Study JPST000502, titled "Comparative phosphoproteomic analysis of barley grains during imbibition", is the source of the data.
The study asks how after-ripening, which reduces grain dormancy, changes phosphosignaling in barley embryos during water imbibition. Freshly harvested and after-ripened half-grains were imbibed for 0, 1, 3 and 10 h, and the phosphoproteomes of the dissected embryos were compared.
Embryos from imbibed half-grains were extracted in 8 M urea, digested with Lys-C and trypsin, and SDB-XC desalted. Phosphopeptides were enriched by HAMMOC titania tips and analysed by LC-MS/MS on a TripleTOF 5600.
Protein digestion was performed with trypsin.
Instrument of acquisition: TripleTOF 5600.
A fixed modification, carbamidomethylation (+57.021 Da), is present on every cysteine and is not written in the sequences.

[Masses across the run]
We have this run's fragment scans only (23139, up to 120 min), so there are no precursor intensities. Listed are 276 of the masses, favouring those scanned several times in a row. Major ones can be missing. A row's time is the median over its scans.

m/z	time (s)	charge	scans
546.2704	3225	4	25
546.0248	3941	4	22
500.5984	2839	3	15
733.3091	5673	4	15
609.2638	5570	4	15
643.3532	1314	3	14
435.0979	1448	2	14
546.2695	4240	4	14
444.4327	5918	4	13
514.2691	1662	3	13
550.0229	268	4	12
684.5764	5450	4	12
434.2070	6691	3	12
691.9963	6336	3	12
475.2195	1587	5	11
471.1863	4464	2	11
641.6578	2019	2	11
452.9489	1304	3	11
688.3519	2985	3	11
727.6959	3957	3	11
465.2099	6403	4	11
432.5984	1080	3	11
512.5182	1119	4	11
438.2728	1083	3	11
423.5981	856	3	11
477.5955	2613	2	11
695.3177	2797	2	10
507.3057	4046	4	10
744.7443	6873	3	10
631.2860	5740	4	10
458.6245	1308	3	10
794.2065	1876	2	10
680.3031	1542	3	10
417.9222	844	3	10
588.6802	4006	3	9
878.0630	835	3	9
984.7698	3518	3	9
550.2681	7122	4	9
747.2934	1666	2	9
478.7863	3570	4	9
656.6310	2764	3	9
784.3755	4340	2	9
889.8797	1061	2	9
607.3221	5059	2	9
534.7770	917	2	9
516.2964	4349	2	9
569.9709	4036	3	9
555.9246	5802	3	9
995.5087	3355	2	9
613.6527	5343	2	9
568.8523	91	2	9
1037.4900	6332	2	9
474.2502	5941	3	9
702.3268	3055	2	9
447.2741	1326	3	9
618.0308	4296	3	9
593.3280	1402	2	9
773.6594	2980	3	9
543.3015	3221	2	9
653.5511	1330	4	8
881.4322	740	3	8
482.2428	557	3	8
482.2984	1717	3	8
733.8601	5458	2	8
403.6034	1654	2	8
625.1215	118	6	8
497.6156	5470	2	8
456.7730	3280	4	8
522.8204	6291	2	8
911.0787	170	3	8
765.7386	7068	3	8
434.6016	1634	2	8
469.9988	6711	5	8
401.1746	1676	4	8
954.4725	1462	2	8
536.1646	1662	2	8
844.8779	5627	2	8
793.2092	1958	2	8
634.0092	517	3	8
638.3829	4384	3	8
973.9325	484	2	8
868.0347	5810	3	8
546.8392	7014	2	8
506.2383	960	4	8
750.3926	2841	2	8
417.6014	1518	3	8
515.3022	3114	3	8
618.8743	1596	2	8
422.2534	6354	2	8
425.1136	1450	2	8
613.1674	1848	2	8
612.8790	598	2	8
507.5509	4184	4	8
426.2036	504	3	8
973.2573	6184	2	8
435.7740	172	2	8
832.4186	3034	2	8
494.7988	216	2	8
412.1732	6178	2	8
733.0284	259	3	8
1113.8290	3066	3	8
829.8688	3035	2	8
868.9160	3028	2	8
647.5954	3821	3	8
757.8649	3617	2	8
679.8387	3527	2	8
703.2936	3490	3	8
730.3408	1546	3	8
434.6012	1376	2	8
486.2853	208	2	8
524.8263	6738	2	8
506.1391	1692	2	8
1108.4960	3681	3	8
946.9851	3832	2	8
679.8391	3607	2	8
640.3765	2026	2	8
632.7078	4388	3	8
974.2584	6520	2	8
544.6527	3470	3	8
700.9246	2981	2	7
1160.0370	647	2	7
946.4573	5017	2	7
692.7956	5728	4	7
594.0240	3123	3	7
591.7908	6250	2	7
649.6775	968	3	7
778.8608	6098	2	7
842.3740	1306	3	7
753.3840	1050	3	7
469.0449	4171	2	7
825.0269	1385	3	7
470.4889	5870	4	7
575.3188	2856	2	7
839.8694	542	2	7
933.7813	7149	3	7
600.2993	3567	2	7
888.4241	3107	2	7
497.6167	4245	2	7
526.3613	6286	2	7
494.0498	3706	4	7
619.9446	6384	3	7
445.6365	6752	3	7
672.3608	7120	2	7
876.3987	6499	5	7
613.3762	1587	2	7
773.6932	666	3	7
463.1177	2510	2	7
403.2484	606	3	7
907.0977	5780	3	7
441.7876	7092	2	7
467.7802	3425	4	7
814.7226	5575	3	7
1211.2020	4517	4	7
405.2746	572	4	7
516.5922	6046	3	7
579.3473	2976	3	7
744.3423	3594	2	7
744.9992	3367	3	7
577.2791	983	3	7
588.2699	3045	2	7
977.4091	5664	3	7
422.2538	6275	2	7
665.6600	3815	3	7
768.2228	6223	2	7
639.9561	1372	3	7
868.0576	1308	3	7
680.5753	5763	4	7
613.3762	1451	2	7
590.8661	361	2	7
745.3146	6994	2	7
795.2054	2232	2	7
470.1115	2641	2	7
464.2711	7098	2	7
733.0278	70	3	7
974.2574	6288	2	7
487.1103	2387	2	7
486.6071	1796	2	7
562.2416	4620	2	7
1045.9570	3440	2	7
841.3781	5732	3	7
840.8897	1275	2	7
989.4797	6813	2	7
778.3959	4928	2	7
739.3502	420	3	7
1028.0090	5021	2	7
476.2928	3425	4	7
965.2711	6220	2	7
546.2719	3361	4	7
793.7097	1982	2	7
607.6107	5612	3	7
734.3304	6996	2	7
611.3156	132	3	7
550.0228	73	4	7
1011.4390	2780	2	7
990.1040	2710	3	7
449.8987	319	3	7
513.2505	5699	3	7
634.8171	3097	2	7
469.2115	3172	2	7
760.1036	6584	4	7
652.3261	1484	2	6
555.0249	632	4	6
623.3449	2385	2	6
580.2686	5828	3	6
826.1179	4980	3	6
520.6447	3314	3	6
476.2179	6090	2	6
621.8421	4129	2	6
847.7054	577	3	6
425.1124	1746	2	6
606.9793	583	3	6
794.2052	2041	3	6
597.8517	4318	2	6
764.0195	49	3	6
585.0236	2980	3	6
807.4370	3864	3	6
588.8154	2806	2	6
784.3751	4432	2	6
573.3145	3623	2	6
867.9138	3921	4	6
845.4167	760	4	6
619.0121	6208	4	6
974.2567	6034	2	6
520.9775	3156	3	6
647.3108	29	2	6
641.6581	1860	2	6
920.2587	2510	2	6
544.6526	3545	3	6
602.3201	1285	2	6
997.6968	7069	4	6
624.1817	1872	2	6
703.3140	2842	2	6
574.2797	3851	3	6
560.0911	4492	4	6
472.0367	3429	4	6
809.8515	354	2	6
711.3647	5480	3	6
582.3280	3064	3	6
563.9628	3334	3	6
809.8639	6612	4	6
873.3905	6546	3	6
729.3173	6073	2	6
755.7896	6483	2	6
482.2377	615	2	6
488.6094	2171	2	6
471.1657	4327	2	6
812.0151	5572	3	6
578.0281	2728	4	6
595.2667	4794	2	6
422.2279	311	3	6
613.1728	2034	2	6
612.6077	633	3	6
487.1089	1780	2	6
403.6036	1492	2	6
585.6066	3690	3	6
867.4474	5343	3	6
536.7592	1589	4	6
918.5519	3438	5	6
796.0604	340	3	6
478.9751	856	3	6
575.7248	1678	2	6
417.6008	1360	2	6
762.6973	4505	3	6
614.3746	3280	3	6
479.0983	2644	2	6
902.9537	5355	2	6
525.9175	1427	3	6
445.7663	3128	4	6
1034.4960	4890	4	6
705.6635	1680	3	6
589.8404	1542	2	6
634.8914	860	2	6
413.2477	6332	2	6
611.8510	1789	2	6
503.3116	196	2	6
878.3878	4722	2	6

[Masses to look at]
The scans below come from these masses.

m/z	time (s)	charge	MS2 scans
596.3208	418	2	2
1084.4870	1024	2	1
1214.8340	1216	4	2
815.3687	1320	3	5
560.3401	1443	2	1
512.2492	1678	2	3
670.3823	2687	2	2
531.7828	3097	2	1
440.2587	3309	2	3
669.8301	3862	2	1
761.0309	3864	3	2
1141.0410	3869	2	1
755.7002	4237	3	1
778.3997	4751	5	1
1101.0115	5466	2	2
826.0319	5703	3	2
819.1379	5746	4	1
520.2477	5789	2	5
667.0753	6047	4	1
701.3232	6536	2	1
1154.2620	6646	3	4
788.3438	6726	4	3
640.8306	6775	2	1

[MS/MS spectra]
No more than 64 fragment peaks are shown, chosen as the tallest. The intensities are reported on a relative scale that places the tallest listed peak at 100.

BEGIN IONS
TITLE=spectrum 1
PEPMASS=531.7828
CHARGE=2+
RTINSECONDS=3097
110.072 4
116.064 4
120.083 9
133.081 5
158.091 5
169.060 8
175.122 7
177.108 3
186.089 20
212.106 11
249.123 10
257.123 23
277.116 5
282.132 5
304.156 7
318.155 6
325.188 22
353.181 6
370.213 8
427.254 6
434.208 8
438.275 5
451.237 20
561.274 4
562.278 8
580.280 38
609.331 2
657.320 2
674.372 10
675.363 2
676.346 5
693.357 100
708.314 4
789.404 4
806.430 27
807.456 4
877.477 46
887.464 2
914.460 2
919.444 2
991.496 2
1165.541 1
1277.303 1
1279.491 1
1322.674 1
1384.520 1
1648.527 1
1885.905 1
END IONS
Fragment annotation: 175.122 is y1 +R | 304.156 is y2 +E | 451.237 is y3 +F | 580.280 is y4 +E | 693.357 is y5 +L | 806.430 is y6 +L | 877.477 is y7 +A | 186.089 is b2 +AN | 257.123 is b3 +A | 370.213 is b4 +L | 434.208 is y3-NH3 | 282.132 is y4-NH3 2+ | 675.363 is y5-H2O | 676.346 is y5-NH3 | 789.404 is y6-NH3 | 169.060 is b2-NH3 | 353.181 is b4-NH3 | 158.091 is a2 | 120.083 is imm(F)
Leading candidate: ANALLEFER
How sure: 99%
Other candidates: -

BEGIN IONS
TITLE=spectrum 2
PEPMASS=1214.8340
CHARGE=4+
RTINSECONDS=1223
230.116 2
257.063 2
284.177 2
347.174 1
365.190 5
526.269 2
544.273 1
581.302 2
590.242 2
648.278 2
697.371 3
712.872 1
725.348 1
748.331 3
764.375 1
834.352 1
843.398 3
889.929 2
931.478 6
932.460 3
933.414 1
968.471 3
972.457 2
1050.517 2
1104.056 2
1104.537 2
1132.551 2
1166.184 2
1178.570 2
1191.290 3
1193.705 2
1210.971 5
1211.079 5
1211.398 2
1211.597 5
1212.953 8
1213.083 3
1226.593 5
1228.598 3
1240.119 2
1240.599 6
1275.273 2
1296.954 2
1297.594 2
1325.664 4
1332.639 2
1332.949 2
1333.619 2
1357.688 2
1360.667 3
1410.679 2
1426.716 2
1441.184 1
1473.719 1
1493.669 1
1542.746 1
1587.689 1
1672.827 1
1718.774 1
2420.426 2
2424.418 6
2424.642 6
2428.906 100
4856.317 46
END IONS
Fragment annotation: none
Leading candidate: no reliable match

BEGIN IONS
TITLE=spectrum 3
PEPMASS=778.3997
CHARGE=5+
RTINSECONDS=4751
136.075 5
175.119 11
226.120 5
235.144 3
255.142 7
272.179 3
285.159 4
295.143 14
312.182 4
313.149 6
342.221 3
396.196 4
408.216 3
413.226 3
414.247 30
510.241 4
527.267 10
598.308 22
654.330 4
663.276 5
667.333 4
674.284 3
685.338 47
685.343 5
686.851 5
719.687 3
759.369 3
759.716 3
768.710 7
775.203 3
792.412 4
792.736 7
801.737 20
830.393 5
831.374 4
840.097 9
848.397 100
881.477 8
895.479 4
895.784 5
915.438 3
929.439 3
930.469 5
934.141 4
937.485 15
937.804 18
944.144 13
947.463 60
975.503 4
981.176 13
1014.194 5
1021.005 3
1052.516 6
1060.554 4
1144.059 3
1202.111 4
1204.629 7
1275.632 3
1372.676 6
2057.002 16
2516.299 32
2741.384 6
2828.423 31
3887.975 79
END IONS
Fragment annotation: none
Leading candidate: unknown

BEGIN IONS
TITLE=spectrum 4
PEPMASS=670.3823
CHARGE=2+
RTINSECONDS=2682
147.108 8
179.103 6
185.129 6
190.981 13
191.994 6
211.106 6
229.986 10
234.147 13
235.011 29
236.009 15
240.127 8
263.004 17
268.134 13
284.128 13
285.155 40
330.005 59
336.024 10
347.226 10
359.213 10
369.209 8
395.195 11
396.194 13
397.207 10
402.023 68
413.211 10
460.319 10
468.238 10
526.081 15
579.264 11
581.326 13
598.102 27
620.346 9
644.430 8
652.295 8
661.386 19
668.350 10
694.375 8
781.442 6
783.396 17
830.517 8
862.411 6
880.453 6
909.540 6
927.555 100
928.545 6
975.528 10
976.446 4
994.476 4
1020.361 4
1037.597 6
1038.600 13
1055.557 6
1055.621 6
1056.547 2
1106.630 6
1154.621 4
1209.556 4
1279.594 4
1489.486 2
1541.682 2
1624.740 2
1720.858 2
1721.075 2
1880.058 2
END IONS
Fragment annotation: 234.147 is y2 +SK | 347.226 is y3 +I | 460.319 is y4 +I | 644.430 is y6 +LA | 927.555 is y9 +PGE | 1055.621 is y10 +Q | 285.155 is b3 +QGV | 413.211 is b4 +Q | 880.453 is b9 | 1106.630 is b11 +II | 909.540 is y9-H2O | 1037.597 is y10-H2O | 1038.600 is y10-NH3 | 268.134 is b3-NH3 | 396.194 is b4-NH3 | 975.528 is b10-H2O | 661.386 is precursor-H2O 2+ | 397.207 is internal-PGEL
Leading candidate: QGVQPGELAIISK
How sure: 99%
Other candidates: -

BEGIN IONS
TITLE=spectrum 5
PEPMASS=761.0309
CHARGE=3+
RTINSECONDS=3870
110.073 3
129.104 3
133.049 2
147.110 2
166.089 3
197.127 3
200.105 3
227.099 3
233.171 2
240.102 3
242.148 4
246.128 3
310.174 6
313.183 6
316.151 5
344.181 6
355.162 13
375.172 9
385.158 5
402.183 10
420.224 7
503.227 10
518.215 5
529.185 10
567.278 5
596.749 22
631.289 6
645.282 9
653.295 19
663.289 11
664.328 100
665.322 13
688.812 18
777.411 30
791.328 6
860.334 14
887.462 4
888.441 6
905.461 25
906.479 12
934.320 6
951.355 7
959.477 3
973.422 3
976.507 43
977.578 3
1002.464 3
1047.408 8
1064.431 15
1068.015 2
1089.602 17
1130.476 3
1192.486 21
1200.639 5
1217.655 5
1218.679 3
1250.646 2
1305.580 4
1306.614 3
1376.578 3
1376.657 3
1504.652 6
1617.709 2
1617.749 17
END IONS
Fragment annotation: 147.110 is y1 +K | 310.174 is y2 +Y | 567.278 is y4 +EQ | 664.328 is y5 +P | 777.411 is y6 +I | 905.461 is y7 +Q | 976.507 is y8 +A | 1089.602 is y9 +L | 1217.655 is y10 +Q | 375.172 is b3 +VM(ox)Q | 503.227 is b4 +Q | 631.289 is b5 +Q | 791.328 is b6 +C | 951.355 is b7 +C | 1064.431 is b8 +L | 1192.486 is b9 +Q | 1305.580 is b10 +L | 1504.652 is b12 +AQ | 1617.749 is b13 +I | 420.224 is y3-H2O | 887.462 is y7-H2O | 888.441 is y7-NH3 | 959.477 is y8-NH3 | 1200.639 is y10-NH3 | 934.320 is b7-NH3 | 1047.408 is b8-NH3 | 200.105 is internal-AQ | 242.148 is internal-LQ | 355.162 is internal-PEQ
Leading candidate: VM(ox)QQQCCLQLAQIPEQYK
How sure: 99%
Other candidates: -

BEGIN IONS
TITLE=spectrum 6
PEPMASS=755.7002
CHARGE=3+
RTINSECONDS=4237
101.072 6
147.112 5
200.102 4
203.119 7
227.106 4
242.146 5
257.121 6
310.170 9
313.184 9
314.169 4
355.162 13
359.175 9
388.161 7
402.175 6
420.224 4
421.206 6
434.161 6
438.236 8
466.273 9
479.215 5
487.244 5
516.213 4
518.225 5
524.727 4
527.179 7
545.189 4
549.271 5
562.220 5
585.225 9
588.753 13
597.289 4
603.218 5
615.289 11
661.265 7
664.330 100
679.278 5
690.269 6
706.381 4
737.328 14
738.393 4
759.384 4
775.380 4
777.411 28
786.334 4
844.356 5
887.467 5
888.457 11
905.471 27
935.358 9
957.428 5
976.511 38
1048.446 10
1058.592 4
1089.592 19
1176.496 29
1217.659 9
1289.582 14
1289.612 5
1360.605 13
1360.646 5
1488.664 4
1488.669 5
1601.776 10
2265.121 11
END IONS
Relative to scan 5, this peptide measures about 15.99 Da lighter. The peaks in common include that scan's y1, y2, y5, y6, y7, y8, y9 and y10. Moved by the same mass: that scan's b3 to 359.175, b5 to 615.289, b7 to 935.358, b8 to 1048.446, b9 to 1176.496.
Fragment annotation: 147.112 is y1 +K | 310.170 is y2 +Y | 438.236 is y3 +Q | 664.330 is y5 +PE | 777.411 is y6 +I | 905.471 is y7 +Q | 976.511 is y8 +A | 1089.592 is y9 +L | 1217.659 is y10 +Q | 359.175 is b3 +VMQ | 615.289 is b5 +QQ | 935.358 is b7 +CC | 1048.446 is b8 +L | 1176.496 is b9 +Q | 1289.582 is b10 +L | 1360.605 is b11 +A | 1488.669 is b12 +Q | 1601.776 is b13 +I | 420.224 is y3-H2O | 421.206 is y3-NH3 | 549.271 is y4-H2O | 887.467 is y7-H2O | 888.457 is y7-NH3 | 597.289 is b5-H2O | 203.119 is a2 | 200.102 is internal-AQ | 355.162 is internal-PEQ | 518.225 is internal-PEQY | 101.072 is imm(Q)
Leading candidate: VMQQQCCLQLAQIPEQYK
How sure: 99%
Other candidates: -

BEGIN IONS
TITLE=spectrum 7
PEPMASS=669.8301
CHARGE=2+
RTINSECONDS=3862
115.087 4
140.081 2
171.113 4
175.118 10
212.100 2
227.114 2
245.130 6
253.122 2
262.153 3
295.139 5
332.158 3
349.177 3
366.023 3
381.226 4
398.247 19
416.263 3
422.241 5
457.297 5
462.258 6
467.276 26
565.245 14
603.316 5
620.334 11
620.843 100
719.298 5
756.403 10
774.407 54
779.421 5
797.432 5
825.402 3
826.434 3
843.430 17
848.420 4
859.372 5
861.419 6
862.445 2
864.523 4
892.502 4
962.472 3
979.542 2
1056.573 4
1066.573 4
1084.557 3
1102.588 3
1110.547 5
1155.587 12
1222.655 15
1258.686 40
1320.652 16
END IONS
Fragment annotation: 175.118 is y1 +R | 262.153 is y2 +S | 349.177 is y3 +S | 462.258 is y4 +L | 620.334 is y6 +GT | 774.407 is y8 +PG | 171.113 is b2 +IG | 398.247 is b4 +AR | 565.245 is b5 +S(ph) | 332.158 is y3-NH3 | 603.316 is y6-NH3 | 756.403 is y8-H2O | 843.430 is y9-H3PO4 | 381.226 is b4-NH3 | 467.276 is b5-H3PO4 | 779.421 is b9-H3PO4 | 859.372 is b9-H2O | 892.502 is b10-H3PO4 | 979.542 is b11-H3PO4 | 1066.573 is b12-H3PO4 | 620.843 is precursor-H3PO4 2+ | 212.100 is internal-PGG
Leading candidate: IGARS(ph)PGGTLSSR
How sure: 99%
Other candidates: -

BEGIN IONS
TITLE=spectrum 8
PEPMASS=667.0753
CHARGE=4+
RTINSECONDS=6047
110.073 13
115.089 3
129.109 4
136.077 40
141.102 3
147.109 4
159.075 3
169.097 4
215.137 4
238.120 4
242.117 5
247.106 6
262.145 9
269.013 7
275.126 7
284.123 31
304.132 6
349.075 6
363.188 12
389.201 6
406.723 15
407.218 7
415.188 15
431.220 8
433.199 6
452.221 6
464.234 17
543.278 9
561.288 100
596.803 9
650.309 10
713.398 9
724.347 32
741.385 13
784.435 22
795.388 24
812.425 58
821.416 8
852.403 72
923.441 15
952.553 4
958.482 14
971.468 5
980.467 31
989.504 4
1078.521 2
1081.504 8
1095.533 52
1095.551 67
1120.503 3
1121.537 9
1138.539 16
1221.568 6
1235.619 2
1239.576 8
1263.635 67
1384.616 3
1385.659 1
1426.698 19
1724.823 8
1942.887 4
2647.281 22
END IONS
Fragment annotation: 262.145 is y2 +DK | 363.188 is y3 +T | 464.234 is y4 +T | 561.288 is y5 +P | 724.347 is y6 +Y | 795.388 is y7 +A | 852.403 is y8 +G | 923.441 is y9 +A | 980.467 is y10 +G | 1081.504 is y11 +T | 1138.539 is y12 +G | 1239.576 is y13 +T | 275.126 is b2 +HH | 431.220 is b3 +R | 741.385 is b7 | 812.425 is b8 +A | 406.723 is b8 2+ | 1095.551 is b11 +PAD | 596.803 is b12 2+ +P | 1263.635 is b13 +A | 1426.698 is b14 +Y | 971.468 is b21 2+ | 543.278 is y5-H2O | 1221.568 is y13-H2O | 1384.616 is y14-H2O | 1078.521 is b11-NH3 | 1724.823 is b18-H2O | 713.398 is a7 | 784.435 is a8 | 141.102 is internal-PA-CO | 159.075 is internal-TG | 169.097 is internal-PA | 284.123 is internal-PAD | 110.073 is imm(H) | 136.077 is imm(Y)
Leading candidate: HHRPAAAAPADPAYTGTGAGAYPTTDK
How sure: 99%
Other candidates: -

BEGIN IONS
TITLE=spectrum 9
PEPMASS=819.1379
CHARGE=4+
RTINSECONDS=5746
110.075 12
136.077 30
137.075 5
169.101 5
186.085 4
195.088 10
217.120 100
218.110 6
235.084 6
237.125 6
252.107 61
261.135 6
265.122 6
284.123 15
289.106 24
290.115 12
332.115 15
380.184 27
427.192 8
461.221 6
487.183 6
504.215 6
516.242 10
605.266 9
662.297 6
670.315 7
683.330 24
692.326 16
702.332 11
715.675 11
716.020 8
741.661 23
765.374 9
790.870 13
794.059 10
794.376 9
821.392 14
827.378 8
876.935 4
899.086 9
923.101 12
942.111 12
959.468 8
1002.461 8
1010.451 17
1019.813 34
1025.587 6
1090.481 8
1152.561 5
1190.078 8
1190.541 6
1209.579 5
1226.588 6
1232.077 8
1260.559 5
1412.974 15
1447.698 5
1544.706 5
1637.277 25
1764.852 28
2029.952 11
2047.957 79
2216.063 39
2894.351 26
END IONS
Fragment annotation: 217.120 is y2 +PT | 380.184 is y3 +Y | 794.376 is y9 | 1226.588 is y13 | 195.088 is b2 +HG | 662.297 is b7 | 1090.481 is b11 | 692.326 is b13 2+ +HR | 1764.852 is b18 | 2047.957 is b21 +PAD | 683.330 is b21 3+ | 715.675 is b22 3+ +P | 2216.063 is b23 +A | 1190.078 is b24 2+ +Y | 899.086 is b28 3+ | 2894.351 is b31 +AGA | 1447.698 is b31 2+ | 1019.813 is b32 3+ +Y | 1152.561 is y24-NH3 2+ | 605.266 is b12-H2O 2+ | 2029.952 is b21-H2O | 1232.077 is b25-NH3 2+ | 1637.277 is precursor 2+ | 284.123 is internal-PAD | 136.077 is imm(Y)
Leading candidate: HGTAHTGPHGHHRPAAAAPADPAYTGTGAGAYPT
How sure: 90%
Other candidates: -

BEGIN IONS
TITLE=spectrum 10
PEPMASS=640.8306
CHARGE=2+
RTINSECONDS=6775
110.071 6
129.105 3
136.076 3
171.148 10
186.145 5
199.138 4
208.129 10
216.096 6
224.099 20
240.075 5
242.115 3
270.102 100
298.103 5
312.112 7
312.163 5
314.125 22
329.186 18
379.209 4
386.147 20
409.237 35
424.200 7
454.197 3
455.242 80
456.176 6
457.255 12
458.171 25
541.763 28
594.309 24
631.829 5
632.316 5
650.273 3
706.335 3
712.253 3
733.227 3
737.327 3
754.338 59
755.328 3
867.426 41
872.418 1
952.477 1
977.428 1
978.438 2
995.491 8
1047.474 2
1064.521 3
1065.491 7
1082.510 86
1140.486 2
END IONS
Fragment annotation: 457.255 is y4 | 594.309 is y5 +H | 754.338 is y6 +C | 867.426 is y7 +I | 995.491 is y8 +Q | 1082.510 is y9 +S | 541.763 is y9 2+ | 952.477 is b8 | 312.163 is y3-NH3 | 737.327 is y6-NH3 | 978.438 is y8-NH3 | 1064.521 is y9-H2O | 1065.491 is y9-NH3 | 171.148 is a2 | 631.829 is precursor-H2O 2+ | 632.316 is precursor-NH3 2+ | 216.096 is internal-SQ | 110.071 is imm(H)
Leading candidate: VVSQICHQGPR
How sure: 99%
Other candidates: -

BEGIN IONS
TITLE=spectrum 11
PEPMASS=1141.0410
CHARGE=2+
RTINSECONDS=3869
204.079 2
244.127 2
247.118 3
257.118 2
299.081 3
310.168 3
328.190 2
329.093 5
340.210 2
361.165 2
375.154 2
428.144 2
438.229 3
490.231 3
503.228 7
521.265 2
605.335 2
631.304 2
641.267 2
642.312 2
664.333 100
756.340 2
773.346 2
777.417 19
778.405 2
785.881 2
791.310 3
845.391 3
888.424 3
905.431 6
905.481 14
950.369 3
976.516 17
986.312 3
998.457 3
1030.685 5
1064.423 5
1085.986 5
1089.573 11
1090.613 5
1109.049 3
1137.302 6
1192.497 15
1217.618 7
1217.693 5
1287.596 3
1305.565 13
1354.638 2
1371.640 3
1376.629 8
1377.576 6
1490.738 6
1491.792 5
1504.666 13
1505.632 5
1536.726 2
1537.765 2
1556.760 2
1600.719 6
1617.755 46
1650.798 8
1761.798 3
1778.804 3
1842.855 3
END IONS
Same neutral mass as scan 5, in a different charge state and at about the same time. Recurring here: that scan's b9, b10, b12, b13, y5, y6, y7 and y8.
Fragment annotation: 438.229 is y3 +QYK | 664.333 is y5 +PE | 777.417 is y6 +I | 905.481 is y7 +Q | 976.516 is y8 +A | 1089.573 is y9 +L | 1490.738 is y12 +CLQ | 1650.798 is y13 +C | 503.228 is b4 | 791.310 is b6 +QC | 1064.423 is b8 +CL | 1192.497 is b9 +Q | 1305.565 is b10 +L | 1376.629 is b11 +A | 1504.666 is b12 +Q | 1617.755 is b13 +I | 1761.798 is y14-NH3 | 1600.719 is b13-NH3 | 1109.049 is precursor-CH4SO 2+
Leading candidate: VM(ox)QQQCCLQLAQIPEQYK
How sure: 99%
Other candidates: -

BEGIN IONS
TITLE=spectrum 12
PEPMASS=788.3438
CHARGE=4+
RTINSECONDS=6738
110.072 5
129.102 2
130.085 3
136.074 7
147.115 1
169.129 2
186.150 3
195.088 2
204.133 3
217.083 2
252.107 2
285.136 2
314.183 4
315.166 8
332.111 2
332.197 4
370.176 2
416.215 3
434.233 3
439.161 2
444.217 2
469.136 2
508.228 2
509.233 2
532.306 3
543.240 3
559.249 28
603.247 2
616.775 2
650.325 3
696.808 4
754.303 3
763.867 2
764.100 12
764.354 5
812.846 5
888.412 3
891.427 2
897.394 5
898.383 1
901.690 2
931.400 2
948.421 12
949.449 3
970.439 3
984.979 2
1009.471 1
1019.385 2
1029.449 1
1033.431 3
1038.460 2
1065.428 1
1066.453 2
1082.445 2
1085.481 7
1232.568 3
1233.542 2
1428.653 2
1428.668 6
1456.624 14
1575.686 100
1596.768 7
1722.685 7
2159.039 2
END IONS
Fragment annotation: 147.115 is y1 +K | 204.133 is y2 +G | 332.197 is y3 +Q | 532.306 is y5 +TV | 948.421 is y9 | 1085.481 is y10 +H | 543.240 is y10 2+ | 1232.568 is y11 +F | 616.775 is y11 2+ | 1428.668 is y13 +PV | 1596.768 is y15 +PA | 444.217 is b4 | 559.249 is b5 +D | 1722.685 is b15 | 1033.431 is b18 2+ +PVF | 129.102 is y1-H2O | 130.085 is y1-NH3 | 314.183 is y3-H2O | 315.166 is y3-NH3 | 931.400 is y9-NH3 | 1038.460 is b9-H2O | 1456.624 is b13-H3PO4 | 812.846 is b15-H3PO4 2+ | 110.072 is imm(H)
Leading candidate: RSAEDM(ox)PPRDSES(ph)PAPVFHGEDDTVQGK
How sure: 75%
Other candidates: RSAEDM(ox)PPRDS(ph)ESPAPVFHGEDDTVQGK, 15%

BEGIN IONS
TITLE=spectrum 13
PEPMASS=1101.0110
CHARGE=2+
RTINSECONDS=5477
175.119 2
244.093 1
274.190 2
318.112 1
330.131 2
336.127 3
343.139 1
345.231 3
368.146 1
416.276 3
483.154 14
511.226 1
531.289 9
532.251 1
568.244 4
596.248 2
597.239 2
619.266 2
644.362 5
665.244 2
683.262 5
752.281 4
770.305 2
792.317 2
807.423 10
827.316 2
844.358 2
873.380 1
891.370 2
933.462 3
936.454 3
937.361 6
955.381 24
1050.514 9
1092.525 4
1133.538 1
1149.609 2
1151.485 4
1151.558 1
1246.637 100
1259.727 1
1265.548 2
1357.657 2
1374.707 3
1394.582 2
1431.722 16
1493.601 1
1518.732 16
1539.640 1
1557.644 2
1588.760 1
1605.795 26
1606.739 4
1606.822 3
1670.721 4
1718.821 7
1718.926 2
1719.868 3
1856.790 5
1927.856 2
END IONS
Fragment annotation: 175.119 is y1 +R | 274.190 is y2 +V | 345.231 is y3 +A | 531.289 is y5 +DA | 644.362 is y6 +I | 807.423 is y7 +Y | 1050.514 is y9 +NE | 1149.609 is y10 +V | 1246.637 is y11 +P | 1374.707 is y12 +Q | 1431.722 is y13 +G | 1518.732 is y14 +S | 1605.795 is y15 +S | 933.462 is y17 2+ +M(ox)I | 483.154 is b4 | 596.248 is b5 +I | 683.262 is b6 +S | 770.305 is b7 +S | 827.316 is b8 +G | 955.381 is b9 +Q | 1151.485 is b11 +PV | 1265.548 is b12 +N | 1394.582 is b13 +E | 1557.644 is b14 +Y | 1670.721 is b15 +I | 1856.790 is b17 +DA | 1927.856 is b18 +A | 1357.657 is y12-NH3 | 1588.760 is y15-NH3 | 318.112 is b3-H2O | 752.281 is b7-H2O | 937.361 is b9-H2O | 1539.640 is b14-H2O | 1606.739 is b15-CH4SO | 568.244 is a5 | 244.093 is internal-NE | 511.226 is internal-YM(ox)IS
Leading candidate: DGYM(ox)ISSGQPVNEYIDAAVR
How sure: 99%
Other candidates: -

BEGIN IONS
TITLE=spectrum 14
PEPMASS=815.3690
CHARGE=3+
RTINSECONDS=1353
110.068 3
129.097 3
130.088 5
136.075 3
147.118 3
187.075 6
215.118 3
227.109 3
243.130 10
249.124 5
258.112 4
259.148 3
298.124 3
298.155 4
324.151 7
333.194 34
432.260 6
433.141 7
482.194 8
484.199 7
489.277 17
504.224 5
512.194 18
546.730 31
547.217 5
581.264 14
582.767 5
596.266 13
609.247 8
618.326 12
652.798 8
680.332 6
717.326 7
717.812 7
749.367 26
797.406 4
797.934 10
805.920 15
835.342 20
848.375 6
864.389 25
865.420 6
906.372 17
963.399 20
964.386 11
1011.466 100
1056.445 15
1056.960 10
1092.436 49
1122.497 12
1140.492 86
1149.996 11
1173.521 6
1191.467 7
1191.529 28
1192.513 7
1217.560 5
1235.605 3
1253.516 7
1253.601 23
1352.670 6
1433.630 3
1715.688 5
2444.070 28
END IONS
Fragment annotation: 333.194 is y2 +WK | 432.260 is y3 +V | 489.277 is y4 +G | 618.326 is y5 +E | 749.367 is y6 +M | 864.389 is y7 +D | 1011.466 is y8 +F | 1140.492 is y9 +E | 1253.601 is y10 +L | 1352.670 is y11 +V | 512.194 is b5 | 609.247 is b6 +P | 835.342 is b8 +PE | 906.372 is b9 +A | 963.399 is b10 +G | 482.194 is b10 2+ | 1092.436 is b11 +E | 546.730 is b11 2+ | 1191.529 is b12 +V | 596.266 is b12 2+ | 652.798 is b13 2+ +L | 1433.630 is b14 +E | 717.326 is b14 2+ | 848.375 is b16 2+ +FD | 1056.445 is b20 2+ | 130.088 is y1-NH3 | 1122.497 is y9-H2O | 1173.521 is b12-H2O | 484.199 is a5 | 258.112 is internal-EAG | 433.141 is internal-DMEG | 110.068 is imm(H)
Leading candidate: DGAHMPPEAGEVLEFDMEGVWK
How sure: 99%
Other candidates: -

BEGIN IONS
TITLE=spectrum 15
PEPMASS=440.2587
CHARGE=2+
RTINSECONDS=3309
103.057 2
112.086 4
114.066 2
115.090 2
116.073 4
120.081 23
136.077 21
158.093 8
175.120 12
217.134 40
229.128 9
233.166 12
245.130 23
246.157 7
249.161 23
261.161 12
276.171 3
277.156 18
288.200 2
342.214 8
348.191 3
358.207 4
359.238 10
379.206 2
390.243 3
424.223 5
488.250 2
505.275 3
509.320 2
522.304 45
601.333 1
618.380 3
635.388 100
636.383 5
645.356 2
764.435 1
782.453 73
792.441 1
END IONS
Fragment annotation: 175.120 is y1 +R | 246.157 is y2 +A | 359.238 is y3 +L | 522.304 is y4 +Y | 635.388 is y5 +L | 782.453 is y6 +F | 245.130 is b2 +PF | 358.207 is b3 +L | 158.093 is y1-NH3 | 229.128 is y2-NH3 | 342.214 is y3-NH3 | 505.275 is y4-NH3 | 217.134 is a2 | 233.166 is internal-FL-CO | 249.161 is internal-LY-CO | 261.161 is internal-FL | 277.156 is internal-LY | 348.191 is internal-YLA | 424.223 is internal-FLY | 112.086 is imm(R-NH3) | 120.081 is imm(F) | 136.077 is imm(Y)
Leading candidate: PFLYLAR
How sure: 99%
Other candidates: -

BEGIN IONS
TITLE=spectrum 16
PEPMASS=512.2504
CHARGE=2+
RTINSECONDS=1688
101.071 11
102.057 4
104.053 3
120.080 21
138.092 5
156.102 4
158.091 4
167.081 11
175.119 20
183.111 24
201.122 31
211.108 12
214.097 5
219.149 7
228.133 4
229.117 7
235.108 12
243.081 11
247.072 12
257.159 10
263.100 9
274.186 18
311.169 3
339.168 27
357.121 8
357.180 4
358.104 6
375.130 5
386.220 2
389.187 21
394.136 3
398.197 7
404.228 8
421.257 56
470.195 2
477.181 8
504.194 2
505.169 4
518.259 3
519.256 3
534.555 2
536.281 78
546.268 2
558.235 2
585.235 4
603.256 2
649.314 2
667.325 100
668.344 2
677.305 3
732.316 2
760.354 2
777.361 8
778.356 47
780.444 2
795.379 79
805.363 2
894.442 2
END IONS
Fragment annotation: 175.119 is y1 +R | 274.186 is y2 +V | 421.257 is y3 +F | 536.281 is y4 +D | 667.325 is y5 +M | 795.379 is y6 +Q | 398.197 is y6 2+ | 894.442 is y7 +V | 229.117 is b2 +EV | 357.180 is b3 +Q | 158.091 is y1-NH3 | 257.159 is y2-NH3 | 404.228 is y3-NH3 | 519.256 is y4-NH3 | 649.314 is y5-H2O | 777.361 is y6-H2O | 778.356 is y6-NH3 | 389.187 is y6-H2O 2+ | 211.108 is b2-H2O | 339.168 is b3-H2O | 585.235 is b5-H2O | 732.316 is b6-H2O | 102.057 is a1 | 201.122 is a2 | 228.133 is internal-VQ | 235.108 is internal-DF-CO | 247.072 is internal-MD | 263.100 is internal-DF | 375.130 is internal-QMD | 101.071 is imm(Q) | 104.053 is imm(M) | 120.080 is imm(F)
Leading candidate: EVQMDFVR
How sure: 99%
Other candidates: -

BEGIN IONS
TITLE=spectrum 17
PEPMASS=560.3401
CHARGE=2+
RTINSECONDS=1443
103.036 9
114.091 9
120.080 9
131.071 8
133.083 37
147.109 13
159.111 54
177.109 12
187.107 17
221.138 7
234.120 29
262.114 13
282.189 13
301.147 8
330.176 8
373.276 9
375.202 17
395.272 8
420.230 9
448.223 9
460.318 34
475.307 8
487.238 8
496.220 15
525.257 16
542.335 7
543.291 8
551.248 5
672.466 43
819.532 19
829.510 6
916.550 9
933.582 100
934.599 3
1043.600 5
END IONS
Fragment annotation: 373.276 is y3 +LLK | 460.318 is y4 +S | 672.466 is y6 +LV | 819.532 is y7 +F | 933.582 is y8 +N | 187.107 is b2 +SV | 301.147 is b3 +N | 448.223 is b4 +F | 916.550 is y8-NH3 | 543.291 is b5-H2O | 159.111 is a2 | 375.202 is internal-NFL | 120.080 is imm(F)
Leading candidate: SVNFLVSLLK
How sure: 99%
Other candidates: -

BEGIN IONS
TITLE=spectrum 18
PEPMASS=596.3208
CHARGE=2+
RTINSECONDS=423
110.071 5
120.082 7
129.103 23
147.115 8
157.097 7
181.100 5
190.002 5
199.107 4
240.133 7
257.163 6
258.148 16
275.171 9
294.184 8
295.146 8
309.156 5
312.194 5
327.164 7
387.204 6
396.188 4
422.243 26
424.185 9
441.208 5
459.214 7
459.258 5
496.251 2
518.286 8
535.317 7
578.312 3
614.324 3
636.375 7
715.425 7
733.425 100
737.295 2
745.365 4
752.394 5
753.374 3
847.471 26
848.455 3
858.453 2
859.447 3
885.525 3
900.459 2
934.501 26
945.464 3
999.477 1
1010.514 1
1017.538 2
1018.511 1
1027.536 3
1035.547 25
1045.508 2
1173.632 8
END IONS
Fragment annotation: 147.115 is y1 +K | 275.171 is y2 +Q | 422.243 is y3 +F | 535.317 is y4 +I | 636.375 is y5 +T | 733.425 is y6 +P | 847.471 is y7 +N | 934.501 is y8 +S | 1035.547 is y9 +T | 518.286 is y9 2+ | 157.097 is b2 +GV | 258.148 is b3 +T | 459.214 is b5 +SN | 257.163 is y2-H2O | 715.425 is y6-H2O | 1017.538 is y9-H2O | 1018.511 is y9-NH3 | 240.133 is b3-H2O | 327.164 is b4-H2O | 441.208 is b5-H2O | 752.394 is b8-H2O | 753.374 is b8-NH3 | 900.459 is b9-NH3 | 1027.536 is b10-H2O | 129.103 is a2 | 199.107 is internal-PT | 294.184 is internal-PTI-H2O | 312.194 is internal-PTI | 459.258 is internal-PTIF | 120.082 is imm(F)
Leading candidate: GVTSNPTIFQK
How sure: 99%
Other candidates: -

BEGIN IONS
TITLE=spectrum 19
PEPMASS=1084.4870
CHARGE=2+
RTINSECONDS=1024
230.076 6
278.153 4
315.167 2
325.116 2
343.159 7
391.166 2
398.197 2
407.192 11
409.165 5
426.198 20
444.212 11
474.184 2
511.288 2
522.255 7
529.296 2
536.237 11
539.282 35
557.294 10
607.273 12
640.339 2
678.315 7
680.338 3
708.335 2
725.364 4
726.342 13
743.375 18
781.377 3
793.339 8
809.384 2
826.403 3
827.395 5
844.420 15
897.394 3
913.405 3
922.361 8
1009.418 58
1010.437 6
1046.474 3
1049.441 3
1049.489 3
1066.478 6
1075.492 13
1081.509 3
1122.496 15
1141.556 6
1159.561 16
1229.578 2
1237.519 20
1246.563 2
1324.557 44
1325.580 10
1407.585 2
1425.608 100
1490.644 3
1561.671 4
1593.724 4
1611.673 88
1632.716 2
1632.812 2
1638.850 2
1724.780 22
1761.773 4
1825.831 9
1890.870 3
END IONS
Fragment annotation: 278.153 is y2 +MK | 407.192 is y3 +E | 536.237 is y4 +E | 607.273 is y5 +A | 678.315 is y6 +A | 793.339 is y7 +D | 1009.418 is y9 +SE | 1122.496 is y10 +I | 1237.519 is y11 +D | 1324.557 is y12 +S | 1425.608 is y13 +T | 1611.673 is y14 +W | 1724.780 is y15 +L | 1825.831 is y16 +T | 913.405 is y16 2+ | 230.076 is b2 +DN | 343.159 is b3 +L | 444.212 is b4 +T | 557.294 is b5 +L | 743.375 is b6 +W | 844.420 is b7 +T | 1046.474 is b9 +SD | 1159.561 is b10 +I | 1490.644 is b13 +SED | 1561.671 is b14 +A | 1632.716 is b15 +A | 1761.773 is b16 +E | 1407.585 is y13-H2O | 426.198 is b4-H2O | 539.282 is b5-H2O | 725.364 is b6-H2O | 726.342 is b6-NH3 | 826.403 is b7-H2O | 827.395 is b7-NH3 | 1141.556 is b10-H2O | 1229.578 is b11-NH3 | 315.167 is a3 | 529.296 is a5 | 1075.492 is precursor-H2O 2+
Leading candidate: DNLTLWTSDISEDAAEEMK
How sure: 99%
Other candidates: -

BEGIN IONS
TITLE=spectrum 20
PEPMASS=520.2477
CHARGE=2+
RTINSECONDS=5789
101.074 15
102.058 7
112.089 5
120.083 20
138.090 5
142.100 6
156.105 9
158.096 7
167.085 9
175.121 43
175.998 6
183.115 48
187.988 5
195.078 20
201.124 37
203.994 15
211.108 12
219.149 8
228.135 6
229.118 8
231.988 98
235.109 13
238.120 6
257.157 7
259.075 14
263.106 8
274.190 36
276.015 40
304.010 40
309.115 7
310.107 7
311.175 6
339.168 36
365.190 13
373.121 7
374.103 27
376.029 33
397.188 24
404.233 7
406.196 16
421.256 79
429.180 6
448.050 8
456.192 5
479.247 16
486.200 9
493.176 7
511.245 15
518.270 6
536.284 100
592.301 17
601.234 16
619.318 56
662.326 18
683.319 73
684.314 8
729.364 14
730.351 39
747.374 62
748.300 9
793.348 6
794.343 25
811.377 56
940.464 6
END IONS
Against scan 16, this peptide measures about 15.99 Da heavier. Recurring here: scan 16's b2, y1, y2, y3 and y4. Moved by the same mass, divided by the ion's charge: that scan's y5 to 683.319, y6 to 811.377, y6 2+ to 406.196.
Fragment annotation: 175.121 is y1 +R | 274.190 is y2 +V | 421.256 is y3 +F | 536.284 is y4 +D | 683.319 is y5 +M(ox) | 811.377 is y6 +Q | 406.196 is y6 2+ | 229.118 is b2 +EV | 257.157 is y2-NH3 | 404.233 is y3-NH3 | 518.270 is y4-H2O | 619.318 is y5-CH4SO | 747.374 is y6-CH4SO | 794.343 is y6-NH3 | 397.188 is y6-H2O 2+ | 211.108 is b2-H2O | 339.168 is b3-H2O | 486.200 is b4-H2O | 601.234 is b5-H2O | 748.300 is b6-H2O | 201.124 is a2 | 511.245 is precursor-H2O 2+ | 228.135 is internal-VQ | 120.083 is imm(F)
Leading candidate: EVQM(ox)DFVR
How sure: 99%
Other candidates: -

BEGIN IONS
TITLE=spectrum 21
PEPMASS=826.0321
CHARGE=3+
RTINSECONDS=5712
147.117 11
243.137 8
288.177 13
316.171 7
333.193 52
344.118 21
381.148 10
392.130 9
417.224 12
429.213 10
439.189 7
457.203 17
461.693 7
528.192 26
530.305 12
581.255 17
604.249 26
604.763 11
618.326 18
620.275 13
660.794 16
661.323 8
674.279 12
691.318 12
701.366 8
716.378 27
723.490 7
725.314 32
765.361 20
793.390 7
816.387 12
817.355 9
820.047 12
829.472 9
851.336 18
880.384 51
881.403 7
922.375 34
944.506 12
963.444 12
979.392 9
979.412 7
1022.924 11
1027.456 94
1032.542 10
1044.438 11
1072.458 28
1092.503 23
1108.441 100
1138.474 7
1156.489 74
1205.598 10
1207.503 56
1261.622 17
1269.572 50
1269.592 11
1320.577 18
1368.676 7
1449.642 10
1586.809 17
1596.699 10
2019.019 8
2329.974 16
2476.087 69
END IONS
Against scan 14, the neutral mass is about 31.99 Da heavier. The peaks in common include that scan's y2 and y5. Shifted by that mass, divided by the ion's charge: that scan's b20 2+ to 1072.458.
Fragment annotation: 333.193 is y2 +WK | 618.326 is y5 +EGV | 765.361 is y6 +M(ox) | 880.384 is y7 +D | 1027.456 is y8 +F | 1156.489 is y9 +E | 1269.572 is y10 +L | 1368.676 is y11 +V | 381.148 is b4 | 528.192 is b5 +M(ox) | 851.336 is b8 +PPE | 922.375 is b9 +A | 461.693 is b9 2+ | 979.392 is b10 +G | 1108.441 is b11 +E | 1207.503 is b12 +V | 604.249 is b12 2+ | 1320.577 is b13 +L | 660.794 is b13 2+ | 1449.642 is b14 +E | 725.314 is b14 2+ | 1596.699 is b15 +F | 1022.924 is b19 2+ | 1072.458 is b20 2+ +V | 2329.974 is b21 +W | 316.171 is y2-NH3 | 701.366 is y6-CH4SO | 816.387 is y7-CH4SO | 1092.503 is y9-CH4SO | 1138.474 is y9-H2O | 1044.438 is b11-CH4SO | 2476.087 is precursor | 581.255 is internal-PPEAGE
Leading candidate: DGAHM(ox)PPEAGEVLEFDM(ox)EGVWK
How sure: 99%
Other candidates: -

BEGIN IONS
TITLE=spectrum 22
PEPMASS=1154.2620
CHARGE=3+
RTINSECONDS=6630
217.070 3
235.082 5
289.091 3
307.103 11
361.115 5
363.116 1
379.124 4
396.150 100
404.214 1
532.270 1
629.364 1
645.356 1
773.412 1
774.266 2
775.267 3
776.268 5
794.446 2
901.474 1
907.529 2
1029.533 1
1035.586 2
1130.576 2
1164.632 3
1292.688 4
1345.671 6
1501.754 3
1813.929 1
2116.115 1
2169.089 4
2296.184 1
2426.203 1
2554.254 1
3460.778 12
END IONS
Fragment annotation: none
Leading candidate: unassigned

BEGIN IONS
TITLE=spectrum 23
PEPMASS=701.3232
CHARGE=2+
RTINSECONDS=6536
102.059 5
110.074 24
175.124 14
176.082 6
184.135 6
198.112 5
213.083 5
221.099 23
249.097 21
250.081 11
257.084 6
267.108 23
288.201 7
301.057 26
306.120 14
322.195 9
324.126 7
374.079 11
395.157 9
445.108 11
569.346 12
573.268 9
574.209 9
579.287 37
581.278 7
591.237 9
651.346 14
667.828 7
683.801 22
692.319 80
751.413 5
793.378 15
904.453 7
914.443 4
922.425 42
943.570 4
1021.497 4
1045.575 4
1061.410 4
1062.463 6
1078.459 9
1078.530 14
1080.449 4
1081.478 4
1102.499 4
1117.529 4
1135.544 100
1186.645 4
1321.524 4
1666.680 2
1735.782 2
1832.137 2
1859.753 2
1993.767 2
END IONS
Fragment annotation: 579.287 is y4 | 793.378 is y6 +VD | 922.425 is y7 +E | 1021.497 is y8 +V | 1078.530 is y9 +G | 1135.544 is y10 +G | 267.108 is b2 +EH | 324.126 is b3 +G | 1080.449 is b10 | 1117.529 is y10-H2O | 249.097 is b2-H2O | 306.120 is b3-H2O | 1062.463 is b10-H2O | 692.319 is precursor-H2O 2+ | 110.074 is imm(H)
Leading candidate: EHGGVEVDQEFR
How sure: 99%
Other candidates: -

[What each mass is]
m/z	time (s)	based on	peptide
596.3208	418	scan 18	GVTSNPTIFQK
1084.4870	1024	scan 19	DNLTLWTSDISEDAAEEMK
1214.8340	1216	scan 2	unknown
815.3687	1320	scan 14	DGAHMPPEAGEVLEFDMEGVWK
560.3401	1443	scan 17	SVNFLVSLLK
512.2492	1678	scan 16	EVQMDFVR
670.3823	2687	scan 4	QGVQPGELAIISK
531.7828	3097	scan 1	ANALLEFER
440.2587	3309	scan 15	PFLYLAR
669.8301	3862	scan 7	IGARS(ph)PGGTLSSR
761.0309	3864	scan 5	VM(ox)QQQCCLQLAQIPEQYK
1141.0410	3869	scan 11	VM(ox)QQQCCLQLAQIPEQYK
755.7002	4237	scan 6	VMQQQCCLQLAQIPEQYK
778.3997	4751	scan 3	unknown
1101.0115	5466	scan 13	DGYM(ox)ISSGQPVNEYIDAAVR
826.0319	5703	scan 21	DGAHM(ox)PPEAGEVLEFDM(ox)EGVWK
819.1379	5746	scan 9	HGTAHTGPHGHHRPAAAAPADPAYTGTGAGAYPT
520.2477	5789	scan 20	EVQM(ox)DFVR
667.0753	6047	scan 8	HHRPAAAAPADPAYTGTGAGAYPTTDK
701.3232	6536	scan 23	EHGGVEVDQEFR
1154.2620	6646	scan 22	unknown
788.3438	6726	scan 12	RSAEDM(ox)PPRDSES(ph)PAPVFHGEDDTVQGK (site uncertain)
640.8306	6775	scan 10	VVSQICHQGPR